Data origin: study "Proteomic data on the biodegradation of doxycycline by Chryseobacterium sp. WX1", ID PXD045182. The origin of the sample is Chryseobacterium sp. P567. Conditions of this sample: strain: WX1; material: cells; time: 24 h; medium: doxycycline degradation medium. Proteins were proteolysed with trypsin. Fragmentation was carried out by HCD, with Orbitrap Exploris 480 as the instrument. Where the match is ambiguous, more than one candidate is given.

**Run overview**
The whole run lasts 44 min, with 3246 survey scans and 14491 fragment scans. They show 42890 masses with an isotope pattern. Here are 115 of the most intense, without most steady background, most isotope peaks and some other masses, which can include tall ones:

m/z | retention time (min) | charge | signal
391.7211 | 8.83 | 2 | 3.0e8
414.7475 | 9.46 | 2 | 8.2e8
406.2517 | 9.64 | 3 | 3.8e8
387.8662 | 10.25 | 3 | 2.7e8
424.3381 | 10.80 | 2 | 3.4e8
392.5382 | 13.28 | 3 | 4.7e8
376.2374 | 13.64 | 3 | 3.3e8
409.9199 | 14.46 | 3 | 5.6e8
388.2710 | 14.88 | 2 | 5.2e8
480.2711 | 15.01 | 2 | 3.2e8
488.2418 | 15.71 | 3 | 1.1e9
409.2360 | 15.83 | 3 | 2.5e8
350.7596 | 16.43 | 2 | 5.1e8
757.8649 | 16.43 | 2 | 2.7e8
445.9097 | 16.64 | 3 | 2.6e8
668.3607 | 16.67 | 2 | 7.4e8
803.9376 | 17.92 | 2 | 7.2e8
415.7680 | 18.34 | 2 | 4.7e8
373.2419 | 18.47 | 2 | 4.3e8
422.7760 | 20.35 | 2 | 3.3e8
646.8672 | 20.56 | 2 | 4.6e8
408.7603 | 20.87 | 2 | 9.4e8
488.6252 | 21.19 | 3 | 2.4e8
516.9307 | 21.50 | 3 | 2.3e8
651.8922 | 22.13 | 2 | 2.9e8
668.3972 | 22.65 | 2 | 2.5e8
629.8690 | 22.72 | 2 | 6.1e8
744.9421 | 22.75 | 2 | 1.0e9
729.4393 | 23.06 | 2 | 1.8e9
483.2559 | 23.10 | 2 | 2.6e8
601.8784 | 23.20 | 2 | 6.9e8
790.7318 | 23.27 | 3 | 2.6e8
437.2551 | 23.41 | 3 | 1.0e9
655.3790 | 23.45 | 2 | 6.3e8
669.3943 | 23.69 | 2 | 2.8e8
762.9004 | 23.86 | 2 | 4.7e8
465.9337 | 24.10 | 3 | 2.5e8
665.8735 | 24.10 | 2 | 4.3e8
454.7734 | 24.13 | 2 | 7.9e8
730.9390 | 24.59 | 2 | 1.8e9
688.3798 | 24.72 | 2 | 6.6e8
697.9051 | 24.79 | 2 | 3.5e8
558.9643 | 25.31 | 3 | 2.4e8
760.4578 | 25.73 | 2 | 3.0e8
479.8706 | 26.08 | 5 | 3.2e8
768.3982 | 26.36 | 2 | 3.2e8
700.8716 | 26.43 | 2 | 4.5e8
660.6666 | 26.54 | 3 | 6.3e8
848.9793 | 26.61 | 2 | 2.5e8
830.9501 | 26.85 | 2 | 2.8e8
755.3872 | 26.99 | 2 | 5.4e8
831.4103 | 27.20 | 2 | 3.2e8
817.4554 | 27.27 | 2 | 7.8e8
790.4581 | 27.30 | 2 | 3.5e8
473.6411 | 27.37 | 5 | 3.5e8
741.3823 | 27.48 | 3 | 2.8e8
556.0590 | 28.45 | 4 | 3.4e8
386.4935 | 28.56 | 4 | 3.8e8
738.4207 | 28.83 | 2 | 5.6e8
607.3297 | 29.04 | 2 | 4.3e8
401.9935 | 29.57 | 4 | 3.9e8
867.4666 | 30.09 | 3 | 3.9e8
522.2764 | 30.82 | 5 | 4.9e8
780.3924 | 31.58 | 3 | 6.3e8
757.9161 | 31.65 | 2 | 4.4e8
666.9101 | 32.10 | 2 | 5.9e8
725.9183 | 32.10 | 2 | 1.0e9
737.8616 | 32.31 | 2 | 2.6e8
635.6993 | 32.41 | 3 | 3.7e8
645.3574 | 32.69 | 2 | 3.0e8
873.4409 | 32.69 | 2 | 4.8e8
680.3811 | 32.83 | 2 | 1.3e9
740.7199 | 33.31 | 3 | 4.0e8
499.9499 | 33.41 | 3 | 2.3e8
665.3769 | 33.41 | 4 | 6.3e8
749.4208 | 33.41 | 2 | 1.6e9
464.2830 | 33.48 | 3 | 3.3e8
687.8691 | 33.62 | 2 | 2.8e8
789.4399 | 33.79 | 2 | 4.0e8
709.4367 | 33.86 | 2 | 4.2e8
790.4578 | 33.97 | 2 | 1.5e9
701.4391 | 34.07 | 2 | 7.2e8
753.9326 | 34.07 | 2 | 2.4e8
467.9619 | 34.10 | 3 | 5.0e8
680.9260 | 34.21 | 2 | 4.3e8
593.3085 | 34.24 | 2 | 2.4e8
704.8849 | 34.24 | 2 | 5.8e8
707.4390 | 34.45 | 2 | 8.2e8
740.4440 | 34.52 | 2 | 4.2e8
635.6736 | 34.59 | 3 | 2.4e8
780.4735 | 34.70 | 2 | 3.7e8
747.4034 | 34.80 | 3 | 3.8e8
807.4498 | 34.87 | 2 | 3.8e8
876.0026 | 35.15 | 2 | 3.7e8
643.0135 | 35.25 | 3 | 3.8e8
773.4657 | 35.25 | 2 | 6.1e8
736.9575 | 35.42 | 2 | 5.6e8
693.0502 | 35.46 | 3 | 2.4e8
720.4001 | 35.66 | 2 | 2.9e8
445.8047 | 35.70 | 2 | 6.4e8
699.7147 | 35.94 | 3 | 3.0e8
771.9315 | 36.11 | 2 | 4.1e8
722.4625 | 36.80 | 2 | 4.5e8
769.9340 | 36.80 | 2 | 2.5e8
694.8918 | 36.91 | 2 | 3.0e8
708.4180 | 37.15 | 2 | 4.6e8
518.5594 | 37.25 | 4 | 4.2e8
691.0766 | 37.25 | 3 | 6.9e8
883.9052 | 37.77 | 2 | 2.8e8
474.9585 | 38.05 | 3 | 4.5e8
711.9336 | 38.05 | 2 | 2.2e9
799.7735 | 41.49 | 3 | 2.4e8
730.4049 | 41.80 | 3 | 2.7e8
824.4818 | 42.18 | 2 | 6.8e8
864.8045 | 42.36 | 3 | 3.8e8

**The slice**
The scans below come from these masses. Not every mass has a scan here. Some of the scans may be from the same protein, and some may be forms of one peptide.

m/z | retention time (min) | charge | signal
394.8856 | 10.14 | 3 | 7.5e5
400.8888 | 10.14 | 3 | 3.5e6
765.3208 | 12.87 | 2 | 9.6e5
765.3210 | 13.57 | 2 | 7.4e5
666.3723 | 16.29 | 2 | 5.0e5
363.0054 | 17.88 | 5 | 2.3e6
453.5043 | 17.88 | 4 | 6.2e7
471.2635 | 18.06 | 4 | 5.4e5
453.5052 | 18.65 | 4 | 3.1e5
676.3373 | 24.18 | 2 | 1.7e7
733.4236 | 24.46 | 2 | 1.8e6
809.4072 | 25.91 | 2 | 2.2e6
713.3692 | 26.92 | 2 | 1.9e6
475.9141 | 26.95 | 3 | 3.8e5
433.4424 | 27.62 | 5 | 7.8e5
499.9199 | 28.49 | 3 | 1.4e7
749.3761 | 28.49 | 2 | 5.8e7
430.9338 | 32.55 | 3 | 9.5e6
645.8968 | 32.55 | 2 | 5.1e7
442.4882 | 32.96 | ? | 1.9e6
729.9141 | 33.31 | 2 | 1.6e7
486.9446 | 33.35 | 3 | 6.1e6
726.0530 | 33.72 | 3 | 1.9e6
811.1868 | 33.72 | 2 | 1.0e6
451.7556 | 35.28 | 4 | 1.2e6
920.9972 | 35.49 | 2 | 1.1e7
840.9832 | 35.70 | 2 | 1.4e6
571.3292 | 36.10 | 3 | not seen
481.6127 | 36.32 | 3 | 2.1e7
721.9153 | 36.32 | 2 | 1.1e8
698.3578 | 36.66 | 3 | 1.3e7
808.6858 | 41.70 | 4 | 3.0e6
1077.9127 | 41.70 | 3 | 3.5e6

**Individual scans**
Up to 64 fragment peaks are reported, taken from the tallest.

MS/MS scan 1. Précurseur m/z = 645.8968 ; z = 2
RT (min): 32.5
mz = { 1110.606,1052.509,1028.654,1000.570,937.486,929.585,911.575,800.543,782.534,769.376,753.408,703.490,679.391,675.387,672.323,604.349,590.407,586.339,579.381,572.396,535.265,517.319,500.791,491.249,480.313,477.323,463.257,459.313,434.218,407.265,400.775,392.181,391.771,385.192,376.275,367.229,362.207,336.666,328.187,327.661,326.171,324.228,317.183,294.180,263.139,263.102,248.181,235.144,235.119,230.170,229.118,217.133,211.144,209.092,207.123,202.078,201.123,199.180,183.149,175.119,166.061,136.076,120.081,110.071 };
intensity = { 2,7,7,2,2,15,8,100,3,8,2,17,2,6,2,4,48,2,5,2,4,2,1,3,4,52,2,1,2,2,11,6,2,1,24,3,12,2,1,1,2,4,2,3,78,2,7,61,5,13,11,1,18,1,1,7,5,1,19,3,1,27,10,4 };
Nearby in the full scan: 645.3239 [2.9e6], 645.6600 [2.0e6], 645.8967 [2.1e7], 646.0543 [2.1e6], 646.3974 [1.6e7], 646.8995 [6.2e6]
Rank 1: VYVEPLLTK[TMT6plex]
Probability correct: 0.99
Source protein: Large ribosomal subunit protein bL17 (rplQ, A0A0N0ZUD8, Chryseobacterium indologenes)
What each peak is: [(376.28, "y1"), (477.32, "y2"), (590.41, "y3"), (703.49, "y4"), (800.54, "y5"), (400.78, "y5^2+"), (929.59, "y6"), (1028.65, "y7"), (263.14, "b2"), (362.21, "b3"), (491.25, "b4"), (459.31, "y2-H2O"), (572.40, "y3-H2O"), (782.53, "y5-H2O"), (391.77, "y5-H2O^2+"), (911.58, "y6-H2O"), (235.14, "a2"), (463.26, "a4"), (183.15, "internal PL-CO"), (201.12, "internal VE-CO"), (211.14, "internal PL"), (229.12, "internal VE"), (324.23, "internal PLL"), (326.17, "internal VEP"), (392.18, "internal YVE"), (136.08, "Imm-Y"), (230.17, "intact tag")]

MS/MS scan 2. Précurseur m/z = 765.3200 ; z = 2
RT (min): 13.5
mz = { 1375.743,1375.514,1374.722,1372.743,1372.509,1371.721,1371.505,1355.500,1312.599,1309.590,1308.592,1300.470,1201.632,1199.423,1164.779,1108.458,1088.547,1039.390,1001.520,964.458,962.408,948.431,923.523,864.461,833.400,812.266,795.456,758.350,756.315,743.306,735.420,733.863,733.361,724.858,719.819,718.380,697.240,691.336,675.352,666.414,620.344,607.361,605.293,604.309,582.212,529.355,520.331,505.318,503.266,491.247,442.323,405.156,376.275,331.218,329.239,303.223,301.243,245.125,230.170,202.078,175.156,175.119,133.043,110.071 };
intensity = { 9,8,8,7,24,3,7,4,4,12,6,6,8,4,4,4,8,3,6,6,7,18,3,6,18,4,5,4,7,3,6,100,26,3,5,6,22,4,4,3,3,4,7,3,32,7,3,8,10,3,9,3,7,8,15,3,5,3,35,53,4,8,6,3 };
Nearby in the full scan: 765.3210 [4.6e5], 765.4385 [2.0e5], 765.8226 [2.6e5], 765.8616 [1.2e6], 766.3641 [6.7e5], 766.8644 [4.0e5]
Rank 1: [TMT6plex]-TC[Carbamidomethyl]NLN[Deamidated]DC[Carbamidomethyl]C[Carbamidomethyl]SR
Probability correct: 0.99
Source protein: Ferrochelatase (hemH, A0A411DK68, Chryseobacterium indologenes)
What each peak is: [(175.12, "y1"), (582.21, "y4"), (697.24, "y5"), (812.27, "y6"), (1039.39, "y8"), (1199.42, "y9"), (331.22, "b1"), (491.25, "b2"), (605.29, "b3"), (718.38, "b4"), (833.40, "b5"), (948.43, "b6"), (1108.46, "b7"), (245.13, "y2-NH3"), (405.16, "y3-NH3"), (303.22, "a1"), (756.32, "parent-H2O^2+"), (133.04, "Imm-C(cam)"), (230.17, "intact tag")]

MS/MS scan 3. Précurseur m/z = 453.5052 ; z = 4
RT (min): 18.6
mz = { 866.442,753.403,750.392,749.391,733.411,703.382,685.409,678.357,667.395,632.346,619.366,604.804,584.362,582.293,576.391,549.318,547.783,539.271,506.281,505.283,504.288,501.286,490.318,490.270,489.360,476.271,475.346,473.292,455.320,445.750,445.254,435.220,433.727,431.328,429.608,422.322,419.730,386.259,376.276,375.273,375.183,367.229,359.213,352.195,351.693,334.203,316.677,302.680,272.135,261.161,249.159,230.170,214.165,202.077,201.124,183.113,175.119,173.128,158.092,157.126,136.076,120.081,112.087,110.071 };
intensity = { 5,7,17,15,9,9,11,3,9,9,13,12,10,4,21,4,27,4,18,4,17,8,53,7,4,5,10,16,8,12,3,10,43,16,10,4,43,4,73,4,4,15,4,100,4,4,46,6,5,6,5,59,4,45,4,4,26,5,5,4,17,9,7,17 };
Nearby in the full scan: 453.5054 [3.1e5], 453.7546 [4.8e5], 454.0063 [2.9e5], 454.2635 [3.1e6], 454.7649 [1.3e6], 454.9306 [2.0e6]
Rank 1: [TMT6plex]-HHQAYIDNLNK[TMT6plex]
Probability correct: 0.99
Source protein: Superoxide dismutase (EU348_17635, A0A411DRE6, Chryseobacterium indologenes)
What each peak is: [(376.28, "y1"), (490.32, "y2"), (367.23, "b1"), (504.29, "b2"), (632.35, "b3"), (316.68, "b3^2+"), (703.38, "b4"), (352.20, "b4^2+"), (866.44, "b5"), (433.73, "b5^2+"), (490.27, "b6^2+"), (547.78, "b7^2+"), (604.80, "b8^2+"), (473.29, "y2-NH3"), (539.27, "b7-NH3^2+"), (110.07, "Imm-H"), (136.08, "Imm-Y"), (230.17, "intact tag")]

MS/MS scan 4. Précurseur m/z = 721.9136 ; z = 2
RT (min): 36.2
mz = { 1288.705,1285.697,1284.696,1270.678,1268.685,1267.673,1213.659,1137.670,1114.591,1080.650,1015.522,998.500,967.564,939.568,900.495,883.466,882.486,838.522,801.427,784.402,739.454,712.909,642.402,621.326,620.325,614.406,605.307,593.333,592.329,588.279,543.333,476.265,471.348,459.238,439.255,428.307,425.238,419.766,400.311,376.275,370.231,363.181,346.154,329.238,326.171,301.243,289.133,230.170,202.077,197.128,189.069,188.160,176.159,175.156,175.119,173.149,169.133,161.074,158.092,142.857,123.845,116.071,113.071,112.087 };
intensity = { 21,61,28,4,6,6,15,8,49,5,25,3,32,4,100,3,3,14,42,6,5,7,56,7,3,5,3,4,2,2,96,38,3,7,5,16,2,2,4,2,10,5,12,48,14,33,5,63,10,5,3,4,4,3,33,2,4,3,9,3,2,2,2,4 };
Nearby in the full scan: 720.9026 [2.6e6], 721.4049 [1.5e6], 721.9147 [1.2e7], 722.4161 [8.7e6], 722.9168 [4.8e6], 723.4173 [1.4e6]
Rank 1: [TMT6plex]-VVDVPVEIGMR
Probability correct: 0.99
Source protein: Ferrochelatase (hemH, A0A411DK68, Chryseobacterium indologenes)
What each peak is: [(175.12, "y1"), (363.18, "y3"), (476.27, "y4"), (605.31, "y5"), (801.43, "y7"), (900.50, "y8"), (1015.52, "y9"), (1114.59, "y10"), (329.24, "b1"), (428.31, "b2"), (543.33, "b3"), (642.40, "b4"), (739.45, "b5"), (838.52, "b6"), (967.56, "b7"), (1080.65, "b8"), (1137.67, "b9"), (158.09, "y1-NH3"), (289.13, "y2-NH3"), (346.15, "y3-NH3"), (459.24, "y4-NH3"), (588.28, "y5-NH3"), (784.40, "y7-NH3"), (882.49, "y8-H2O"), (883.47, "y8-NH3"), (998.50, "y9-NH3"), (301.24, "a1"), (400.31, "a2"), (614.41, "a4"), (939.57, "a7"), (712.91, "parent-H2O^2+"), (161.07, "internal GM-CO"), (169.13, "internal VP-CO"), (189.07, "internal GM"), (197.13, "internal VP"), (326.17, "internal PVE"), (425.24, "internal VPVE"), (439.26, "internal PVEI"), (112.09, "Imm-R-NH3"), (230.17, "intact tag")]

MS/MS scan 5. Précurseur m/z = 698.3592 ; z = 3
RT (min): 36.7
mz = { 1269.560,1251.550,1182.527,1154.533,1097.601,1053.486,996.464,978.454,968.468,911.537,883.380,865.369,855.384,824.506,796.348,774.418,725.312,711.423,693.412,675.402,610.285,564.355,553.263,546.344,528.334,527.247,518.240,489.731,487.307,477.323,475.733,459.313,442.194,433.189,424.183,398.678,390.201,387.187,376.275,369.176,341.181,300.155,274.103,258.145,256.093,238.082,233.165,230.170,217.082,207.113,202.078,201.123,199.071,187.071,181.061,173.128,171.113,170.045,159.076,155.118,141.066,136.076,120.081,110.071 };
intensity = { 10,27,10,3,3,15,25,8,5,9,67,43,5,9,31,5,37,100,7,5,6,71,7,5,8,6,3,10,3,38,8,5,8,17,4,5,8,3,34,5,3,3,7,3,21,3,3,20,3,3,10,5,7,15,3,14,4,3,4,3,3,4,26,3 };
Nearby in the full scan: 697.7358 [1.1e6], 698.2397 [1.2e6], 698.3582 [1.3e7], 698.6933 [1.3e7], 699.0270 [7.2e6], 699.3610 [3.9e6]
Rank 1: [TMT6plex]-C[Carbamidomethyl]YGDASLGESIFSTK[TMT6plex]
Probability correct: 0.99
Source protein: FAD-binding oxidoreductase (EG352_20970, A0A4U8VQL1, Chryseobacterium indologenes)
What each peak is: [(376.28, "y1"), (477.32, "y2"), (564.36, "y3"), (711.42, "y4"), (824.51, "y5"), (911.54, "y6"), (1097.60, "y8"), (390.20, "b1"), (553.26, "b2"), (610.29, "b3"), (725.31, "b4"), (796.35, "b5"), (883.38, "b6"), (996.46, "b7"), (1053.49, "b8"), (1182.53, "b9"), (1269.56, "b10"), (459.31, "y2-H2O"), (546.34, "y3-H2O"), (693.41, "y4-H2O"), (865.37, "b6-H2O"), (978.45, "b7-H2O"), (1251.55, "b10-H2O"), (855.38, "a6"), (968.47, "a7"), (1154.53, "a9"), (141.07, "internal AS-H2O"), (159.08, "internal AS"), (171.11, "internal LG"), (173.13, "internal SL-CO"), (187.07, "internal DA"), (199.07, "internal ES-H2O"), (201.12, "internal SL"), (217.08, "internal ES"), (256.09, "internal DAS-H2O"), (258.15, "internal SLG"), (274.10, "internal DAS"), (300.16, "internal LGE"), (387.19, "internal DASL"), (120.08, "Imm-F"), (136.08, "Imm-Y"), (230.17, "intact tag")]

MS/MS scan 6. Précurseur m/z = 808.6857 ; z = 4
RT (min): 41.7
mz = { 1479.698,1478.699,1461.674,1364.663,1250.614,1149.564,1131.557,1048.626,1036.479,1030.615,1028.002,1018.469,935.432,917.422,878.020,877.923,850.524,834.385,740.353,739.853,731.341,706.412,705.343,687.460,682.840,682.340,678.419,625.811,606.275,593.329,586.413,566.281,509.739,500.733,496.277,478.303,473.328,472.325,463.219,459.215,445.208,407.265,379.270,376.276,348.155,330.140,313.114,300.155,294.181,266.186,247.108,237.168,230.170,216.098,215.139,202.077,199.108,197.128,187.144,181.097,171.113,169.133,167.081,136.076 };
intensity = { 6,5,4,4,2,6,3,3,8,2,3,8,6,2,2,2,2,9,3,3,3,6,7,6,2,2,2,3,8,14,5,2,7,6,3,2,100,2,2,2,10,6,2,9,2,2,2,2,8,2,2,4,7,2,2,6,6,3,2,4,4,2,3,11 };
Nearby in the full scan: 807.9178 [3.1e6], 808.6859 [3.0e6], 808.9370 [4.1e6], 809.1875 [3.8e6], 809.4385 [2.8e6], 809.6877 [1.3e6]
Rank 1: [TMT6plex]-TC[Carbamidomethyl]DVETTITNNPPVIADLPTYTIPK[TMT6plex]
Probability correct: 0.99
Source protein: T9SS type A sorting domain-containing protein (EU348_02115, A0A411DI31, Chryseobacterium indologenes)
What each peak is: [(376.28, "y1"), (473.33, "y2"), (237.17, "y2^2+"), (586.41, "y3"), (687.46, "y4"), (850.52, "y5"), (1048.63, "y7"), (606.28, "b3"), (705.34, "b4"), (834.39, "b5"), (935.43, "b6"), (1036.48, "b7"), (1149.56, "b8"), (1250.61, "b9"), (1364.66, "b10"), (1478.70, "b11"), (1030.62, "y7-H2O"), (917.42, "b6-H2O"), (1018.47, "b7-H2O"), (1131.56, "b8-H2O"), (1461.67, "b11-NH3"), (169.13, "internal PV-CO"), (171.11, "internal PT-CO"), (181.10, "internal PT-H2O"), (187.14, "internal TI-CO"), (197.13, "internal PV"), (199.11, "internal PT"), (215.14, "internal TI"), (216.10, "internal TN"), (294.18, "internal PPV"), (300.16, "internal IAD"), (330.14, "internal TNN"), (407.27, "internal PPVI"), (463.22, "internal PTYT"), (478.30, "internal PPVIA"), (496.28, "internal PVIAD"), (593.33, "internal PPVIAD"), (136.08, "Imm-Y"), (230.17, "intact tag"), (1479.70, "b11 isotope")]

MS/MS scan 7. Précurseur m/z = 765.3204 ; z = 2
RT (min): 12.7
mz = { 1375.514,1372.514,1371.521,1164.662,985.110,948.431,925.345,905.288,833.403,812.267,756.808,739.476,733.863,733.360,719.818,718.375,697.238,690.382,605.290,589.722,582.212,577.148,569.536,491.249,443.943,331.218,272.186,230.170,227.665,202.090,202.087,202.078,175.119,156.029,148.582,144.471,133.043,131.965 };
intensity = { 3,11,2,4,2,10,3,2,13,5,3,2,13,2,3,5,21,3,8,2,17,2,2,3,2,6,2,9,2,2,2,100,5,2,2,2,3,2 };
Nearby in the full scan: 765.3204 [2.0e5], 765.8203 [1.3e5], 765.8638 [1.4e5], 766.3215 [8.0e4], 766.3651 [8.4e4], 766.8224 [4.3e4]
Same precursor as scan 2. Shared peaks include that scan's b3, b4, b5, b6, y1, y4, y5 and y6.
Rank 1: [TMT6plex]-TC[Carbamidomethyl]NLN[Deamidated]DC[Carbamidomethyl]C[Carbamidomethyl]SR
Probability correct: 0.99
Source protein: Ferrochelatase (hemH, A0A411DK68, Chryseobacterium indologenes)
What each peak is: [(175.12, "y1"), (582.21, "y4"), (697.24, "y5"), (812.27, "y6"), (925.35, "y7"), (331.22, "b1"), (491.25, "b2"), (605.29, "b3"), (718.38, "b4"), (833.40, "b5"), (948.43, "b6"), (690.38, "a4"), (756.81, "parent-NH3^2+"), (133.04, "Imm-C(cam)"), (230.17, "intact tag")]

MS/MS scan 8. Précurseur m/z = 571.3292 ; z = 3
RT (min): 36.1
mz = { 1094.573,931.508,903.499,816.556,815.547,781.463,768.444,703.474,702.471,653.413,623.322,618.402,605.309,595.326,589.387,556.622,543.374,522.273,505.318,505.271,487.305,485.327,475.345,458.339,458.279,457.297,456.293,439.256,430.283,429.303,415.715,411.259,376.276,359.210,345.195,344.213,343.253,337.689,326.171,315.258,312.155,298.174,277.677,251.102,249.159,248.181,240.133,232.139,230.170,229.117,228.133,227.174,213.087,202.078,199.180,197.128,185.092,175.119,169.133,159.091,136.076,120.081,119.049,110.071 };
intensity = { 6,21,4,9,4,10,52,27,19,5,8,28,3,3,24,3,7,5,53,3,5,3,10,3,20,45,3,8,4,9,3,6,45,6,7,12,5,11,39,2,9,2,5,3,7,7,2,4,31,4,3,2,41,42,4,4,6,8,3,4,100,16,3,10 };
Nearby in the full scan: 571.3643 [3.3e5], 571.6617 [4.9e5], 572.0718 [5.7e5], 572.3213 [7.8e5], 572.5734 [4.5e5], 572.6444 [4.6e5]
Rank 1: [TMT6plex]-NIPVDYYIEK[TMT6plex]
Probability correct: 0.95
Source protein: Aminopeptidase N (EU348_04220, A0A411DJC4, Chryseobacterium indologenes)
What each peak is: [(376.28, "y1"), (505.32, "y2"), (618.40, "y3"), (781.46, "y4"), (344.21, "b1"), (457.30, "b2"), (653.41, "b4"), (768.44, "b5"), (931.51, "b6"), (1094.57, "b7"), (487.31, "y2-H2O"), (429.30, "a2"), (169.13, "internal PV-CO"), (197.13, "internal PV"), (312.16, "internal PVD"), (136.08, "Imm-Y"), (230.17, "intact tag")]

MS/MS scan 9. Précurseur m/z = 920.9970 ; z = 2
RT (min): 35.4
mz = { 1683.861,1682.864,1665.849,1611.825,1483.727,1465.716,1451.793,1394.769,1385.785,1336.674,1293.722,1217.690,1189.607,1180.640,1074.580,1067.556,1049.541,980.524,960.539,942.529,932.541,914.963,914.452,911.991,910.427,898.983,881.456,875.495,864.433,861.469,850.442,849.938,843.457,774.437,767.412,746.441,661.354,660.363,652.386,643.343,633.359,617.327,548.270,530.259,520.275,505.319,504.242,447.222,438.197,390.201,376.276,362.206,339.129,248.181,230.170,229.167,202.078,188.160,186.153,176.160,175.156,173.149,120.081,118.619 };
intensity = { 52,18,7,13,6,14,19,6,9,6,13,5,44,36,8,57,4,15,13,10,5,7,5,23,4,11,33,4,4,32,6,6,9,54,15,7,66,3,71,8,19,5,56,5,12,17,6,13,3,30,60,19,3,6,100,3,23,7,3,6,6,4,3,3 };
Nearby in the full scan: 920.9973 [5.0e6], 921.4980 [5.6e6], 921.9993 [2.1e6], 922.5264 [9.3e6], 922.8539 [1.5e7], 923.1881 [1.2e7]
Rank 1: [TMT6plex]-C[Carbamidomethyl]GTIISVNDFEK[TMT6plex]
Probability correct: 0.99
Source protein: tRNA-binding protein (EU348_18655, A0A411DRW0, Chryseobacterium indologenes)
What each peak is: [(376.28, "y1"), (505.32, "y2"), (652.39, "y3"), (767.41, "y4"), (881.46, "y5"), (980.52, "y6"), (1067.56, "y7"), (1180.64, "y8"), (1293.72, "y9"), (1394.77, "y10"), (1451.79, "y11"), (390.20, "b1"), (447.22, "b2"), (548.27, "b3"), (661.35, "b4"), (774.44, "b5"), (861.47, "b6"), (960.54, "b7"), (1074.58, "b8"), (1189.61, "b9"), (1336.67, "b10"), (1465.72, "b11"), (864.43, "y5-NH3"), (1049.54, "y7-H2O"), (530.26, "b3-H2O"), (643.34, "b4-H2O"), (843.46, "b6-H2O"), (942.53, "b7-H2O"), (362.21, "a1"), (520.28, "a3"), (633.36, "a4"), (746.44, "a5"), (932.54, "a7"), (911.99, "parent-H2O^2+"), (120.08, "Imm-F"), (230.17, "intact tag")]

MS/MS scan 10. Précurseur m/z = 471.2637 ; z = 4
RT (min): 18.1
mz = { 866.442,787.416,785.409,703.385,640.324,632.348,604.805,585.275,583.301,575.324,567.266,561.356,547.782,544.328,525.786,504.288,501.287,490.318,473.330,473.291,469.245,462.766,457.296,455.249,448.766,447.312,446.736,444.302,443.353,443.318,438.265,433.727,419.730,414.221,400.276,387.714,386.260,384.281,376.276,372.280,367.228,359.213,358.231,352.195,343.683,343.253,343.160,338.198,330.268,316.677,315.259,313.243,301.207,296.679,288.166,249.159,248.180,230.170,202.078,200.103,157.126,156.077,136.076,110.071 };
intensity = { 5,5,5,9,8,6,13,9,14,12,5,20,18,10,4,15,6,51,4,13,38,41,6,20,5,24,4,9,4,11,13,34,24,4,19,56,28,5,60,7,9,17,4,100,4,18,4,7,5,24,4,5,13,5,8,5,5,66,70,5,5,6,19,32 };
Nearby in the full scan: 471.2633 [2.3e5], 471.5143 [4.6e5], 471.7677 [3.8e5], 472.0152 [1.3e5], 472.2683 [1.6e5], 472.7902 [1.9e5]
Against scan 3, this peptide measures about 71.03 Da heavier. Recurring here: that scan's b3, b3^2+, b4, b4^2+, b5, b5^2+, b7^2+ and b8^2+. Shifted by that mass: scan 3's y1 to 447.31 (y2 here), y2 to 561.36 (y3 here).
Rank 1: [TMT6plex]-HHQAYIDNLNK[TMT6plex]A
Probability correct: 0.99
Source protein: Superoxide dismutase (EU348_17635, A0A411DRE6, Chryseobacterium indologenes)
What each peak is: [(447.31, "y2"), (561.36, "y3"), (367.23, "b1"), (504.29, "b2"), (632.35, "b3"), (316.68, "b3^2+"), (703.39, "b4"), (352.20, "b4^2+"), (866.44, "b5"), (433.73, "b5^2+"), (547.78, "b7^2+"), (604.81, "b8^2+"), (544.33, "y3-NH3"), (343.68, "b4-NH3^2+"), (343.16, "internal IDN"), (110.07, "Imm-H"), (136.08, "Imm-Y"), (230.17, "intact tag")]

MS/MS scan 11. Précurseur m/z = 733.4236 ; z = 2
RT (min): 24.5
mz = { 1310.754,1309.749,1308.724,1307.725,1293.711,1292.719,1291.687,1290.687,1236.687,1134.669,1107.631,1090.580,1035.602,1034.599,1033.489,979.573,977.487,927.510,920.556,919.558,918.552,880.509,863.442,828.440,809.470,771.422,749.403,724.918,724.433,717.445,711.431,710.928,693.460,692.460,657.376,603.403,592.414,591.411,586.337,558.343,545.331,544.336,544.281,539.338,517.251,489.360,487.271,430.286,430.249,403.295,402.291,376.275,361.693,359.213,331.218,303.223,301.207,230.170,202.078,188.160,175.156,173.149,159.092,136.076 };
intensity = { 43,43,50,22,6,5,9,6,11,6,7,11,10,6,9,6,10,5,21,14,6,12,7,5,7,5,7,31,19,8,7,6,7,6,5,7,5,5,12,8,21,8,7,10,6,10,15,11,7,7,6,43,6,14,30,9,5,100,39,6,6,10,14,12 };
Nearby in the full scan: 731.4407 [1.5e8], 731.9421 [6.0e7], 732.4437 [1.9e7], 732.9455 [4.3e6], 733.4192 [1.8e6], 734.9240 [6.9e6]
Rank 1: [TMT6plex]-EQVYNNLK[TMT6plex]
Probability correct: 0.99
Source protein: histidine kinase (EU348_11020, A0A411DN23, Chryseobacterium indologenes)
What each peak is: [(376.28, "y1"), (489.36, "y2"), (603.40, "y3"), (717.45, "y4"), (880.51, "y5"), (979.57, "y6"), (1107.63, "y7"), (359.21, "b1"), (487.27, "b2"), (586.34, "b3"), (749.40, "b4"), (863.44, "b5"), (977.49, "b6"), (1090.58, "b7"), (331.22, "a1"), (558.34, "a3"), (136.08, "Imm-Y"), (230.17, "intact tag")]

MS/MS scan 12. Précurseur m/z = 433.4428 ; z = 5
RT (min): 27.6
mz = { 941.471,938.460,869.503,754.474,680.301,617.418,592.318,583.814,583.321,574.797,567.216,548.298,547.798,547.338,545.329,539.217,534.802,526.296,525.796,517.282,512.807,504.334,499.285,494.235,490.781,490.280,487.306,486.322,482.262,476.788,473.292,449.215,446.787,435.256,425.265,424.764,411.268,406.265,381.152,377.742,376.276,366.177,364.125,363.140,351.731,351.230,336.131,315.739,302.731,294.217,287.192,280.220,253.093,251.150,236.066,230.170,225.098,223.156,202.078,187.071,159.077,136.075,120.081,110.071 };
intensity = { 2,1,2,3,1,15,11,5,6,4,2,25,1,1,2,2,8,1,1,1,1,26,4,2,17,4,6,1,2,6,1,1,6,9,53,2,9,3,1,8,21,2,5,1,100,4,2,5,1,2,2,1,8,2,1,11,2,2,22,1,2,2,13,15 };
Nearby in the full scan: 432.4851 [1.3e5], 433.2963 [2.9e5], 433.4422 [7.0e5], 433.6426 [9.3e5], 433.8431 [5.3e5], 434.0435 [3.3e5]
Rank 1: [TMT6plex]-K[TMT6plex]DFMDAQDHLQK[TMT6plex]
Probability correct: 0.99
Source protein: histidine kinase (EU348_07435, A0A411DKY7, Chryseobacterium indologenes)
What each peak is: [(376.28, "y1"), (504.33, "y2"), (617.42, "y3"), (754.47, "y4"), (377.74, "y4^2+"), (869.50, "y5"), (435.26, "y5^2+"), (499.29, "y6^2+"), (534.80, "y7^2+"), (592.32, "y8^2+"), (294.22, "b1^2+"), (351.73, "b2^2+"), (425.27, "b3^2+"), (490.78, "b4^2+"), (548.30, "b5^2+"), (583.81, "b6^2+"), (486.32, "y2-H2O"), (487.31, "y2-NH3"), (490.28, "y6-H2O^2+"), (525.80, "y7-H2O^2+"), (526.30, "y7-NH3^2+"), (159.08, "internal DA-CO"), (187.07, "internal DA"), (223.16, "internal HL-CO"), (225.10, "internal DH-CO"), (251.15, "internal HL"), (253.09, "internal DH"), (366.18, "internal DHL"), (381.15, "internal QDH"), (494.24, "internal QDHL"), (110.07, "Imm-H"), (120.08, "Imm-F"), (230.17, "intact tag")]

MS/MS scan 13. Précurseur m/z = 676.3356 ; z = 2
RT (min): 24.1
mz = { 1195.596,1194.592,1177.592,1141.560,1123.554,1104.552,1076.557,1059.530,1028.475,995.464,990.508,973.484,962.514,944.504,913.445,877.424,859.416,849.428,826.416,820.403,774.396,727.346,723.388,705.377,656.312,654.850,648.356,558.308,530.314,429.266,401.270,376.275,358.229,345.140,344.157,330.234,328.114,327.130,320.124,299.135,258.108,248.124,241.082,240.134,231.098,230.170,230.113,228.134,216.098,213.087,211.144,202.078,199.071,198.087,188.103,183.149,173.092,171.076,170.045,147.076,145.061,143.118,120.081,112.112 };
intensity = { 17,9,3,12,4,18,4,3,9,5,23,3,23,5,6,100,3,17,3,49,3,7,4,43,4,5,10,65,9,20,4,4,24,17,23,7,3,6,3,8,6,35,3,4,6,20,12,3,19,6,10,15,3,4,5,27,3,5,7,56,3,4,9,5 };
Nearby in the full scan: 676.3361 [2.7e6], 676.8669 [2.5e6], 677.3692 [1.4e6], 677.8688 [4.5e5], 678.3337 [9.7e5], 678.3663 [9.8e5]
Rank 1: [TMT6plex]-QAEFN[Deamidated]GINTQ
Probability correct: 0.99
Source protein: Uncharacterized protein (SAMN05421785_103364, A0A1N7MNP6, Chryseobacterium gambrini)
What each peak is: [(147.08, "y1"), (248.12, "y2"), (358.23, "b1"), (429.27, "b2"), (558.31, "b3"), (705.38, "b4"), (820.40, "b5"), (877.42, "b6"), (990.51, "b7"), (1104.55, "b8"), (230.11, "y2-H2O"), (231.10, "y2-NH3"), (344.16, "y3-H2O"), (345.14, "y3-NH3"), (859.42, "b6-H2O"), (973.48, "b7-NH3"), (330.23, "a1"), (401.27, "a2"), (530.31, "a3"), (849.43, "a6"), (962.51, "a7"), (1076.56, "a8"), (188.10, "internal NT-CO"), (198.09, "internal NT-H2O"), (216.10, "internal NT"), (228.13, "internal IN"), (320.12, "internal FN[Deamidated]G"), (120.08, "Imm-F"), (230.17, "intact tag")]

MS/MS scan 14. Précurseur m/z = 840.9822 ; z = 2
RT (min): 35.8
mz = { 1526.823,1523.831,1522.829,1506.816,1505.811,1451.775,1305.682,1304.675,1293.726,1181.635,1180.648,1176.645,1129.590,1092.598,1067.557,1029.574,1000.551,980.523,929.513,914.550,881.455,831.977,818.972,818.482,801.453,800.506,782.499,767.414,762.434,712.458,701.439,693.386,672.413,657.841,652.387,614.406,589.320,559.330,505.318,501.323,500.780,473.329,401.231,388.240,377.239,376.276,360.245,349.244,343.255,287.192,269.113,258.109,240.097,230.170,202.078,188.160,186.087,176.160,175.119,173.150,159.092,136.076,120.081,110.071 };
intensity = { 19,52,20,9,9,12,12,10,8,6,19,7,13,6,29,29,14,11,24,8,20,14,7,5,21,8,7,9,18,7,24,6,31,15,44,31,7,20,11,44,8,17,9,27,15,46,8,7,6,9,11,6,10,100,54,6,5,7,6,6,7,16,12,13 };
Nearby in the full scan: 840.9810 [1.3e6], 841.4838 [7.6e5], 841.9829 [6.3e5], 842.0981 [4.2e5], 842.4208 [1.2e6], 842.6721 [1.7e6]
Against scan 9, this peptide measures about 160.03 Da lighter. Shared peaks include that scan's y2, y3, y4, y5, y6, y7, y8 and y9. Moved by the same mass: that scan's b2 to 287.19 (b1 here), b3 to 388.24 (b2 here), b4 to 501.32 (b3 here), b5 to 614.41 (b4 here), b6 to 701.44 (b5 here).
Rank 1: [TMT6plex]-GTIISVNDFEK[TMT6plex]
Probability correct: 0.99
Source protein: tRNA-binding protein (EU348_18655, A0A411DRW0, Chryseobacterium indologenes)
What each peak is: [(376.28, "y1"), (505.32, "y2"), (652.39, "y3"), (767.41, "y4"), (881.46, "y5"), (980.52, "y6"), (1067.56, "y7"), (1180.65, "y8"), (1293.73, "y9"), (287.19, "b1"), (388.24, "b2"), (501.32, "b3"), (614.41, "b4"), (701.44, "b5"), (800.51, "b6"), (914.55, "b7"), (1029.57, "b8"), (1176.65, "b9"), (1305.68, "b10"), (782.50, "b6-H2O"), (360.25, "a2"), (473.33, "a3"), (831.98, "parent-H2O^2+"), (120.08, "Imm-F"), (230.17, "intact tag")]

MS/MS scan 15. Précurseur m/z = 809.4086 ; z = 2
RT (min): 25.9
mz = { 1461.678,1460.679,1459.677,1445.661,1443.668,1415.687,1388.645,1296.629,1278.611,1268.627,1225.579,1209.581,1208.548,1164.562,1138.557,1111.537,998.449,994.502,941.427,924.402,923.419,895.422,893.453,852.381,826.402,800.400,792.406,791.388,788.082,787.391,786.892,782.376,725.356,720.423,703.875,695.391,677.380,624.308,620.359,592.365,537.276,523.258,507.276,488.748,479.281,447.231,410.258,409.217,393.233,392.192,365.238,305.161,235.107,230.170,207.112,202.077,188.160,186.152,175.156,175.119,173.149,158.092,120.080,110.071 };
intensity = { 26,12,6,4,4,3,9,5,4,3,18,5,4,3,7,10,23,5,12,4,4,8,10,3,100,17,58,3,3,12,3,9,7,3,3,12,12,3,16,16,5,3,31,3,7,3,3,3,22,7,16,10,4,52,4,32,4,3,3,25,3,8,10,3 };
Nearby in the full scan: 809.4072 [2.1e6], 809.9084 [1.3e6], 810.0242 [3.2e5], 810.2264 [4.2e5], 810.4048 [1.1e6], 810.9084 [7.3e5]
Rank 1: [TMT6plex]-YNLGN[Deamidated]TTSGASFR
Probability correct: 0.99
Source protein: T9SS type A sorting domain-containing protein (EU348_02115, A0A411DI31, Chryseobacterium indologenes)
What each peak is: [(175.12, "y1"), (409.22, "y3"), (537.28, "y5"), (624.31, "y6"), (725.36, "y7"), (826.40, "y8"), (941.43, "y9"), (998.45, "y10"), (1111.54, "y11"), (1225.58, "y12"), (393.23, "b1"), (507.28, "b2"), (620.36, "b3"), (677.38, "b4"), (792.41, "b5"), (893.45, "b6"), (994.50, "b7"), (1138.56, "b9"), (1209.58, "b10"), (1296.63, "b11"), (158.09, "y1-NH3"), (305.16, "y2-NH3"), (392.19, "y3-NH3"), (923.42, "y9-H2O"), (924.40, "y9-NH3"), (1208.55, "y12-NH3"), (1278.61, "b11-H2O"), (365.24, "a1"), (479.28, "a2"), (592.37, "a3"), (1268.63, "a11"), (800.40, "parent-H2O^2+"), (207.11, "internal SF-CO"), (235.11, "internal SF"), (120.08, "Imm-F"), (230.17, "intact tag")]

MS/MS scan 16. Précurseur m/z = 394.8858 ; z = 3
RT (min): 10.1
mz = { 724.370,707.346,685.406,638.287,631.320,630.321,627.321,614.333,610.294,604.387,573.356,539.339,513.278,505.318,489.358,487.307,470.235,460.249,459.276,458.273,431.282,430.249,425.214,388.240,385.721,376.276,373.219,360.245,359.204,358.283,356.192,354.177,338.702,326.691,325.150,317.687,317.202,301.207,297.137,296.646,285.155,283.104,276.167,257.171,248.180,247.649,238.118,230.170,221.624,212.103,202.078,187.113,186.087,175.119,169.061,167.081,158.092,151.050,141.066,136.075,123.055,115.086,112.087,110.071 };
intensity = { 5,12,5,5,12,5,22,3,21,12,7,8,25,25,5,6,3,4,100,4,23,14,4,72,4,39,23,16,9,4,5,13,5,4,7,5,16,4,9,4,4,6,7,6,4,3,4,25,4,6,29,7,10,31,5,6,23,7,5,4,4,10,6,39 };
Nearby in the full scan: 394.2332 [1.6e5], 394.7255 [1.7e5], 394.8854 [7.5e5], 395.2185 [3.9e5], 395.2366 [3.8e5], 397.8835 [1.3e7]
Rank 1: [TMT6plex]-SAAPNAS[Dehydrated]PTR
Probability correct: 0.90
Source protein: T9SS type A sorting domain-containing protein (EU348_02115, A0A411DI31, Chryseobacterium indologenes)
What each peak is: [(175.12, "y1"), (276.17, "y2"), (373.22, "y3"), (187.11, "y3^2+"), (221.62, "y4^2+"), (513.28, "y5"), (627.32, "y6"), (724.37, "y7"), (317.20, "b1"), (388.24, "b2"), (459.28, "b3"), (158.09, "y1-NH3"), (356.19, "y3-NH3"), (425.21, "y4-NH3"), (610.29, "y6-NH3"), (707.35, "y7-NH3"), (354.18, "y7-NH3^2+"), (360.25, "a2"), (431.28, "a3"), (123.06, "internal AS[Dehydrated]-H2O"), (141.07, "internal AS[Dehydrated]"), (167.08, "internal S[Dehydrated]P"), (186.09, "internal NA"), (212.10, "internal PN"), (238.12, "internal AS[Dehydrated]P"), (112.09, "Imm-R-NH3"), (230.17, "intact tag")]

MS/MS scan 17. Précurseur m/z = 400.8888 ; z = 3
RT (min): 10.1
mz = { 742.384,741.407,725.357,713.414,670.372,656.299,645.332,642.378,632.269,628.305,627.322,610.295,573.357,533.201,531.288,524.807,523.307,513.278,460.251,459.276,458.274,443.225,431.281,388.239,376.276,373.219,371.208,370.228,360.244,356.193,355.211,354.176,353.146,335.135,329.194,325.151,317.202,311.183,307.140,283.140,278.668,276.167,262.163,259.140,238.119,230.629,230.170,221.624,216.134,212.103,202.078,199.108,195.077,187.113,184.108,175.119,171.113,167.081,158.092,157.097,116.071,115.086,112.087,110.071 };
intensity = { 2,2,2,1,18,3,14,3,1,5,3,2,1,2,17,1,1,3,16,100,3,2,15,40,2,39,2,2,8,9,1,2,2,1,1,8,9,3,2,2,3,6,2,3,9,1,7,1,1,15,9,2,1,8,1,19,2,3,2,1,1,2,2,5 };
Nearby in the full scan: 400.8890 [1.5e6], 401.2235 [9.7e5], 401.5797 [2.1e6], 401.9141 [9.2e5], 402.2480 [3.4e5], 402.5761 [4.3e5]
Relative to scan 16, the neutral mass is about 18.01 Da heavier. Shared peaks include that scan's b1, b2, b3, y1, y2, y3 and y3^2+. Moved by the same mass, divided by the ion's charge: that scan's y4^2+ to 230.63, y5 to 531.29, y6 to 645.33, y7 to 742.38.
Rank 1: [TMT6plex]-SAAPNASPTR
Probability correct: 0.99
Source protein: T9SS type A sorting domain-containing protein (EU348_02115, A0A411DI31, Chryseobacterium indologenes)
What each peak is: [(175.12, "y1"), (276.17, "y2"), (373.22, "y3"), (187.11, "y3^2+"), (460.25, "y4"), (230.63, "y4^2+"), (531.29, "y5"), (645.33, "y6"), (742.38, "y7"), (317.20, "b1"), (388.24, "b2"), (459.28, "b3"), (670.37, "b5"), (741.41, "b6"), (158.09, "y1-NH3"), (259.14, "y2-NH3"), (355.21, "y3-H2O"), (356.19, "y3-NH3"), (443.23, "y4-NH3"), (221.62, "y4-H2O^2+"), (513.28, "y5-H2O"), (627.32, "y6-H2O"), (628.31, "y6-NH3"), (725.36, "y7-NH3"), (370.23, "b2-H2O"), (360.24, "a2"), (431.28, "a3"), (642.38, "a5"), (713.41, "a6"), (171.11, "internal PT-CO"), (184.11, "internal PN-CO"), (199.11, "internal PT"), (212.10, "internal PN"), (283.14, "internal APN"), (354.18, "internal AAPN"), (112.09, "Imm-R-NH3"), (230.17, "intact tag")]

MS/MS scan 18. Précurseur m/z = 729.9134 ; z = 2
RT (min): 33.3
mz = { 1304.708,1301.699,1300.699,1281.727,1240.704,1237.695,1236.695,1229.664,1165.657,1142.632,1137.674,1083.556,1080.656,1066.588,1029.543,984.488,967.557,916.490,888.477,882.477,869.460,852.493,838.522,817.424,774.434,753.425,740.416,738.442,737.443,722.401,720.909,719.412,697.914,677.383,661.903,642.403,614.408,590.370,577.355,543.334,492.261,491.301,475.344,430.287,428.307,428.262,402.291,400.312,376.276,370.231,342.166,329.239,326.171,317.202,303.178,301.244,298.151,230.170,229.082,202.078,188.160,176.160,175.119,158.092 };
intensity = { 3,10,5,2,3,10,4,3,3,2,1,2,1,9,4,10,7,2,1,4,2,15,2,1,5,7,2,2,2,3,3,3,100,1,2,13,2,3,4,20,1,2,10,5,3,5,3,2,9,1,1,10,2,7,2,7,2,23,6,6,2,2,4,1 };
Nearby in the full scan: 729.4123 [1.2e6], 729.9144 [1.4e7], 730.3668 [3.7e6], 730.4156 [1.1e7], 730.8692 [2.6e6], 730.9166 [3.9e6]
Against scan 4, this peptide measures about 16.00 Da heavier. Shared peaks include scan 4's b1, b2, b3, b4, b6, b8, b9 and y1. Moved by the same mass: that scan's y4 to 492.26, y7 to 817.42, y8 to 916.49.
Rank 1: [TMT6plex]-VVDVPVEIGM[Oxidation]R
Probability correct: 0.99
Source protein: Ferrochelatase (hemH, A0A411DK68, Chryseobacterium indologenes)
What each peak is: [(175.12, "y1"), (492.26, "y4"), (817.42, "y7"), (916.49, "y8"), (329.24, "b1"), (428.31, "b2"), (543.33, "b3"), (642.40, "b4"), (838.52, "b6"), (1080.66, "b8"), (1137.67, "b9"), (158.09, "y1-NH3"), (428.26, "y4-CH4SO"), (753.43, "y7-CH4SO"), (852.49, "y8-CH4SO"), (1066.59, "y10-CH4SO"), (301.24, "a1"), (400.31, "a2"), (614.41, "a4"), (697.91, "parent-CH4SO^2+"), (720.91, "parent-H2O^2+"), (326.17, "internal PVE"), (230.17, "intact tag")]

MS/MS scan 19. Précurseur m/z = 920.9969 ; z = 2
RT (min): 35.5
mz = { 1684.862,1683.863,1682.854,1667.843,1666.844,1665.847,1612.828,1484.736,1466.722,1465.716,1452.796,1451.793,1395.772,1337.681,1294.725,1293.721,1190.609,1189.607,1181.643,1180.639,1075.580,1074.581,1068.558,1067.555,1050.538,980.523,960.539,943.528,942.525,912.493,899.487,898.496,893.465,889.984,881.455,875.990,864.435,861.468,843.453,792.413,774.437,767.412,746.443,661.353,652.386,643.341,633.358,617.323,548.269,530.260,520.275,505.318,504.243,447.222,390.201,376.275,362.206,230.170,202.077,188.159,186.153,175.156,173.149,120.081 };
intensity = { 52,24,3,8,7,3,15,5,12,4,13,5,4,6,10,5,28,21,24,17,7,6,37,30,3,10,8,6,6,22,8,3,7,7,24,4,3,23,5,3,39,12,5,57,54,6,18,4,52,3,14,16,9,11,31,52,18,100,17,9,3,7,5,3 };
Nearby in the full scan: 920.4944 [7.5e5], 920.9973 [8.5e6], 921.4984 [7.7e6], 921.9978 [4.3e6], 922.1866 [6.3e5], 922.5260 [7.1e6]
Same precursor as scan 9 and at about the same time. The peaks in common include scan 9's y3, y4, y5, y6, y7, y8, y9 and y11.
Rank 1: [TMT6plex]-C[Carbamidomethyl]GTIISVNDFEK[TMT6plex]
Probability correct: 0.99
Source protein: tRNA-binding protein (EU348_18655, A0A411DRW0, Chryseobacterium indologenes)
What each peak is: [(376.28, "y1"), (505.32, "y2"), (652.39, "y3"), (767.41, "y4"), (881.46, "y5"), (980.52, "y6"), (1067.56, "y7"), (1180.64, "y8"), (1293.72, "y9"), (1451.79, "y11"), (390.20, "b1"), (447.22, "b2"), (548.27, "b3"), (661.35, "b4"), (774.44, "b5"), (861.47, "b6"), (960.54, "b7"), (1074.58, "b8"), (1189.61, "b9"), (1465.72, "b11"), (864.44, "y5-NH3"), (1050.54, "y7-NH3"), (530.26, "b3-H2O"), (643.34, "b4-H2O"), (843.45, "b6-H2O"), (942.53, "b7-H2O"), (362.21, "a1"), (520.28, "a3"), (633.36, "a4"), (746.44, "a5"), (120.08, "Imm-F"), (230.17, "intact tag"), (943.53, "b7-H2O isotope"), (1068.56, "y7 isotope"), (1075.58, "b8 isotope"), (1181.64, "y8 isotope"), (1190.61, "b9 isotope")]

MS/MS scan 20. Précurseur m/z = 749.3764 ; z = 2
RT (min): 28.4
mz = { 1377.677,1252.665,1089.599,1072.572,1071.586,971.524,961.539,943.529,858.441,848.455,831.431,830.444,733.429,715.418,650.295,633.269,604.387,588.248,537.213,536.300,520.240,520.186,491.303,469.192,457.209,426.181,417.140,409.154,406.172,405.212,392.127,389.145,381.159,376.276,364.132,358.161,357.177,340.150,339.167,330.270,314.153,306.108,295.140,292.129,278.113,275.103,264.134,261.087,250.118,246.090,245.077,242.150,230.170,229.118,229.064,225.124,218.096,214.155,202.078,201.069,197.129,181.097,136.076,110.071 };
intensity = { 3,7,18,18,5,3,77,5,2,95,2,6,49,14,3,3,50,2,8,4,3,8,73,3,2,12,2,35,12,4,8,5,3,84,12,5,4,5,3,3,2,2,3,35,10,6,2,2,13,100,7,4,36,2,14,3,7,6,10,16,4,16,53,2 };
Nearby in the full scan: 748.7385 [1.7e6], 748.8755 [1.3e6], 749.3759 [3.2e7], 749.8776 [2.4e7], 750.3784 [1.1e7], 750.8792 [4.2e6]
Rank 1: MNYQLDEIDK[TMT6plex]
Probability correct: 0.99
Source protein: AsnC family transcriptional regulator (EG352_19950, A0A1Z3W8L0, Chryseobacterium indologenes)
What each peak is: [(376.28, "y1"), (491.30, "y2"), (604.39, "y3"), (733.43, "y4"), (848.46, "y5"), (961.54, "y6"), (1089.60, "y7"), (1252.67, "y8"), (246.09, "b2"), (409.15, "b3"), (537.21, "b4"), (650.30, "b5"), (715.42, "y4-H2O"), (830.44, "y5-H2O"), (831.43, "y5-NH3"), (943.53, "y6-H2O"), (1071.59, "y7-H2O"), (1072.57, "y7-NH3"), (536.30, "y7-H2O^2+"), (229.06, "b2-NH3"), (392.13, "b3-NH3"), (520.19, "b4-NH3"), (633.27, "b5-NH3"), (218.10, "a2"), (381.16, "a3"), (214.16, "internal QL-CO"), (229.12, "internal LD"), (242.15, "internal QL"), (245.08, "internal DE"), (250.12, "internal NY-CO"), (264.13, "internal YQ-CO"), (278.11, "internal NY"), (292.13, "internal YQ"), (340.15, "internal LDE-H2O"), (357.18, "internal QLD"), (358.16, "internal LDE"), (405.21, "internal YQL"), (406.17, "internal NYQ"), (520.24, "internal YQLD"), (136.08, "Imm-Y"), (230.17, "intact tag")]

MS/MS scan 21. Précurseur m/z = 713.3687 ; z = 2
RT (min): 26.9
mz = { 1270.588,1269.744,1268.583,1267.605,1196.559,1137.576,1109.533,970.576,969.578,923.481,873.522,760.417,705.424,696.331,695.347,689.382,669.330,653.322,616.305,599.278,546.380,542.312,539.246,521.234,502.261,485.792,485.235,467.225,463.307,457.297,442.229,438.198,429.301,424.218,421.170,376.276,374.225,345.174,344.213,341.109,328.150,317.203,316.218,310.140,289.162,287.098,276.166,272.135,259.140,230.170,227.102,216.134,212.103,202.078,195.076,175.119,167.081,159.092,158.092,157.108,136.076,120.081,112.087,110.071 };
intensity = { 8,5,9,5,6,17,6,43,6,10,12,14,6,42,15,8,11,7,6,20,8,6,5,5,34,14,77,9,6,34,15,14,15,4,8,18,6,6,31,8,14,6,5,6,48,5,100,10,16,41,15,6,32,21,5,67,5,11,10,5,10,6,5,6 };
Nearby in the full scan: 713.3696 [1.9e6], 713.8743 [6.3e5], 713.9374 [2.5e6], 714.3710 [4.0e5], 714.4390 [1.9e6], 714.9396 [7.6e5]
Rank 1: [TMT6plex]-SGPAFAYVDNR
Probability correct: 0.99
Source protein: TonB-dependent receptor (EG352_21410, A0A5R9PLA4, Chryseobacterium indologenes)
What each peak is: [(175.12, "y1"), (289.16, "y2"), (1109.53, "y10"), (317.20, "b1"), (374.23, "b2"), (542.31, "b4"), (689.38, "b5"), (760.42, "b6"), (923.48, "b7"), (1137.58, "b9"), (157.11, "y1-H2O"), (158.09, "y1-NH3"), (272.14, "y2-NH3"), (112.09, "Imm-R-NH3"), (120.08, "Imm-F"), (136.08, "Imm-Y"), (230.17, "intact tag")]

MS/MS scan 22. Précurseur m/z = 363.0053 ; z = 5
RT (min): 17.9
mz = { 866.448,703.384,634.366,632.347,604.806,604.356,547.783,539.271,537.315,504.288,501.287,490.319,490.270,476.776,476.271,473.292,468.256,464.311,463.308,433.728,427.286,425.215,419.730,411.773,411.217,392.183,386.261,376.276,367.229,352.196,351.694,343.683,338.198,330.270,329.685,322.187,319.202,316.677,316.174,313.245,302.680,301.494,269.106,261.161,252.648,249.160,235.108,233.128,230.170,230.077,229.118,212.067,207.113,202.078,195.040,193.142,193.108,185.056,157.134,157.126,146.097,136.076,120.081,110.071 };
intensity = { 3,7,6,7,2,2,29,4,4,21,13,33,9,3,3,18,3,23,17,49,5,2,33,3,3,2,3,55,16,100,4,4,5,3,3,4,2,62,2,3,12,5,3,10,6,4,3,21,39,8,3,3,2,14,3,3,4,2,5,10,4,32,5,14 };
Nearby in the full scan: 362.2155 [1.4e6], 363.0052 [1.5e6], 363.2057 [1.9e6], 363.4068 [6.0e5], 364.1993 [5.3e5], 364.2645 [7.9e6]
The same neutral mass as scan 3, in a different charge state. The peaks in common include that scan's b4^2+, b5, b5^2+, b6^2+, b7^2+, b8^2+, y1 and y2.
Rank 1: [TMT6plex]-HHQAYIDNLNK[TMT6plex]
Probability correct: 0.99
Source protein: Superoxide dismutase (EU348_17635, A0A411DRE6, Chryseobacterium indologenes)
What each peak is: [(376.28, "y1"), (490.32, "y2"), (367.23, "b1"), (504.29, "b2"), (252.65, "b2^2+"), (632.35, "b3"), (316.68, "b3^2+"), (703.38, "b4"), (352.20, "b4^2+"), (866.45, "b5"), (433.73, "b5^2+"), (490.27, "b6^2+"), (547.78, "b7^2+"), (604.81, "b8^2+"), (473.29, "y2-NH3"), (343.68, "b4-NH3^2+"), (425.22, "b5-NH3^2+"), (539.27, "b7-NH3^2+"), (604.36, "a3"), (207.11, "internal AY-CO"), (229.12, "internal ID"), (230.08, "internal DN"), (235.11, "internal AY"), (392.18, "internal YID"), (110.07, "Imm-H"), (136.08, "Imm-Y"), (230.17, "intact tag")]

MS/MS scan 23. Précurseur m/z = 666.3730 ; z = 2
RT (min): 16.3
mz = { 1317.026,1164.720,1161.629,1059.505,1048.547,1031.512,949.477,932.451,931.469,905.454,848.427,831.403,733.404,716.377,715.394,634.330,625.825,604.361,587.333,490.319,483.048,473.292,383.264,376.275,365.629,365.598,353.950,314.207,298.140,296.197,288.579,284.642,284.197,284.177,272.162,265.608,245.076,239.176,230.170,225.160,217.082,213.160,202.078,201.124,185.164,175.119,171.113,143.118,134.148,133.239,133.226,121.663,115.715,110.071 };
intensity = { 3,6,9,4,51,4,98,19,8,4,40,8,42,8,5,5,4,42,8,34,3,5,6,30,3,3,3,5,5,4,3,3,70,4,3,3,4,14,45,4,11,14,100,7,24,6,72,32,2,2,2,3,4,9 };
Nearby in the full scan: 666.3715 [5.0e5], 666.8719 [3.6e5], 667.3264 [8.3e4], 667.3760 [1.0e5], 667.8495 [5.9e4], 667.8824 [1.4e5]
Rank 1: AVIVTDENNK[TMT6plex]
Probability correct: 0.99
Source protein: Thiol peroxidase (tpx, A0A411DM60, Chryseobacterium indologenes)
What each peak is: [(376.28, "y1"), (490.32, "y2"), (604.36, "y3"), (733.40, "y4"), (848.43, "y5"), (949.48, "y6"), (1048.55, "y7"), (1161.63, "y8"), (171.11, "b2"), (284.20, "b3"), (383.26, "b4"), (473.29, "y2-NH3"), (587.33, "y3-NH3"), (715.39, "y4-H2O"), (716.38, "y4-NH3"), (831.40, "y5-NH3"), (931.47, "y6-H2O"), (932.45, "y6-NH3"), (1031.51, "y7-NH3"), (143.12, "a2"), (185.16, "internal VI-CO"), (201.12, "internal VT"), (213.16, "internal VI"), (217.08, "internal TD"), (245.08, "internal DE"), (296.20, "internal IVT-H2O"), (314.21, "internal IVT"), (230.17, "intact tag")]

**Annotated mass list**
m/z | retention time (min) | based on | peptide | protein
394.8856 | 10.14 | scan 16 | [TMT6plex]-SAAPNAS[Dehydrated]PTR | T9SS type A sorting domain-containing protein (A0A411DI31)
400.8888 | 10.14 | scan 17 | [TMT6plex]-SAAPNASPTR | T9SS type A sorting domain-containing protein (A0A411DI31)
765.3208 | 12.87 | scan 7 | [TMT6plex]-TC[Carbamidomethyl]NLN[Deamidated]DC[Carbamidomethyl]C[Carbamidomethyl]SR | hemH
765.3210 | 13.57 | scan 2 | [TMT6plex]-TC[Carbamidomethyl]NLN[Deamidated]DC[Carbamidomethyl]C[Carbamidomethyl]SR | hemH
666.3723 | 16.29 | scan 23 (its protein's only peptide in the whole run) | AVIVTDENNK[TMT6plex] | tpx (rests on one peptide)
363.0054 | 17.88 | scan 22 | [TMT6plex]-HHQAYIDNLNK[TMT6plex] | Superoxide dismutase (A0A411DRE6)
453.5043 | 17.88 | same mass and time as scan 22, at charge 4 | [TMT6plex]-HHQAYIDNLNK[TMT6plex] | Superoxide dismutase (A0A411DRE6)
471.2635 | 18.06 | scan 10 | [TMT6plex]-HHQAYIDNLNK[TMT6plex]A | Superoxide dismutase (A0A411DRE6)
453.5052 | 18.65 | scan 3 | [TMT6plex]-HHQAYIDNLNK[TMT6plex] | Superoxide dismutase (A0A411DRE6)
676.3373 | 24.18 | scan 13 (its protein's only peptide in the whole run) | [TMT6plex]-QAEFN[Deamidated]GINTQ | Uncharacterized protein (A0A1N7MNP6) (rests on one peptide)
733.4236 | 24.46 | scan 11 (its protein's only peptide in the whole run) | [TMT6plex]-EQVYNNLK[TMT6plex] | histidine kinase (A0A411DN23) (rests on one peptide)
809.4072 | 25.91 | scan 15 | [TMT6plex]-YNLGN[Deamidated]TTSGASFR | T9SS type A sorting domain-containing protein (A0A411DI31)
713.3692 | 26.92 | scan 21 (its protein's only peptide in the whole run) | [TMT6plex]-SGPAFAYVDNR | TonB-dependent receptor (A0A5R9PLA4) (rests on one peptide)
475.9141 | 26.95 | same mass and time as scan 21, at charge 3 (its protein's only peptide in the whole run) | [TMT6plex]-SGPAFAYVDNR | TonB-dependent receptor (A0A5R9PLA4) (rests on one peptide)
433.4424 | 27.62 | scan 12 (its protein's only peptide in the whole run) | [TMT6plex]-K[TMT6plex]DFMDAQDHLQK[TMT6plex] | histidine kinase (A0A411DKY7) (rests on one peptide)
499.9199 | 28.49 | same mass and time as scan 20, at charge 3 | MNYQLDEIDK[TMT6plex] | AsnC family transcriptional regulator (A0A1Z3W8L0)
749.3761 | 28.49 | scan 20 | MNYQLDEIDK[TMT6plex] | AsnC family transcriptional regulator (A0A1Z3W8L0)
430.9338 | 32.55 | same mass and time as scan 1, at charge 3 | VYVEPLLTK[TMT6plex] | rplQ
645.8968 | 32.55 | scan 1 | VYVEPLLTK[TMT6plex] | rplQ
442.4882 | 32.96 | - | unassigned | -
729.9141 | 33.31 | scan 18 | [TMT6plex]-VVDVPVEIGM[Oxidation]R | hemH
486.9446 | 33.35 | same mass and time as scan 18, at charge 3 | [TMT6plex]-VVDVPVEIGM[Oxidation]R | hemH
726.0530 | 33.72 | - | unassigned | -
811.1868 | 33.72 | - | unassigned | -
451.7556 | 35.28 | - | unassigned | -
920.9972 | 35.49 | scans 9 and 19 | [TMT6plex]-C[Carbamidomethyl]GTIISVNDFEK[TMT6plex] | tRNA-binding protein (A0A411DRW0)
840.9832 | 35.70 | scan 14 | [TMT6plex]-GTIISVNDFEK[TMT6plex] | tRNA-binding protein (A0A411DRW0)
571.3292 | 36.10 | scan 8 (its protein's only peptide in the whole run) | [TMT6plex]-NIPVDYYIEK[TMT6plex] | Aminopeptidase N (A0A411DJC4) (rests on one peptide)
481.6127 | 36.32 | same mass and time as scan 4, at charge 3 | [TMT6plex]-VVDVPVEIGMR | hemH
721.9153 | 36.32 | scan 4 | [TMT6plex]-VVDVPVEIGMR | hemH
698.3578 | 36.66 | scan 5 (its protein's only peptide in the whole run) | [TMT6plex]-C[Carbamidomethyl]YGDASLGESIFSTK[TMT6plex] | FAD-binding oxidoreductase (A0A4U8VQL1) (rests on one peptide)
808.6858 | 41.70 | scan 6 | [TMT6plex]-TC[Carbamidomethyl]DVETTITNNPPVIADLPTYTIPK[TMT6plex] | T9SS type A sorting domain-containing protein (A0A411DI31)
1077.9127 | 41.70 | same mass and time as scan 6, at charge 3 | [TMT6plex]-TC[Carbamidomethyl]DVETTITNNPPVIADLPTYTIPK[TMT6plex] | T9SS type A sorting domain-containing protein (A0A411DI31)

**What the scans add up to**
- Scans 2, 4, 7 and 18: 2 peptides of Ferrochelatase (hemH, A0A411DK68, Chryseobacterium indologenes). These scans cover residues 88-98 and 204-213 of its 342 residues.
- Scans 3, 10 and 22: 2 peptides of Superoxide dismutase (EU348_17635, A0A411DRE6, Chryseobacterium indologenes). These scans cover residues 31-42 of its 198 residues.
- Scans 6, 15, 16 and 17: 3 peptides of T9SS type A sorting domain-containing protein (EU348_02115, A0A411DI31, Chryseobacterium indologenes). These scans cover residues 436-460 and 495-517 of its 1011 residues.
- Scans 9, 14 and 19: 2 peptides of tRNA-binding protein (EU348_18655, A0A411DRW0, Chryseobacterium indologenes). These scans cover residues 19-30 of its 115 residues.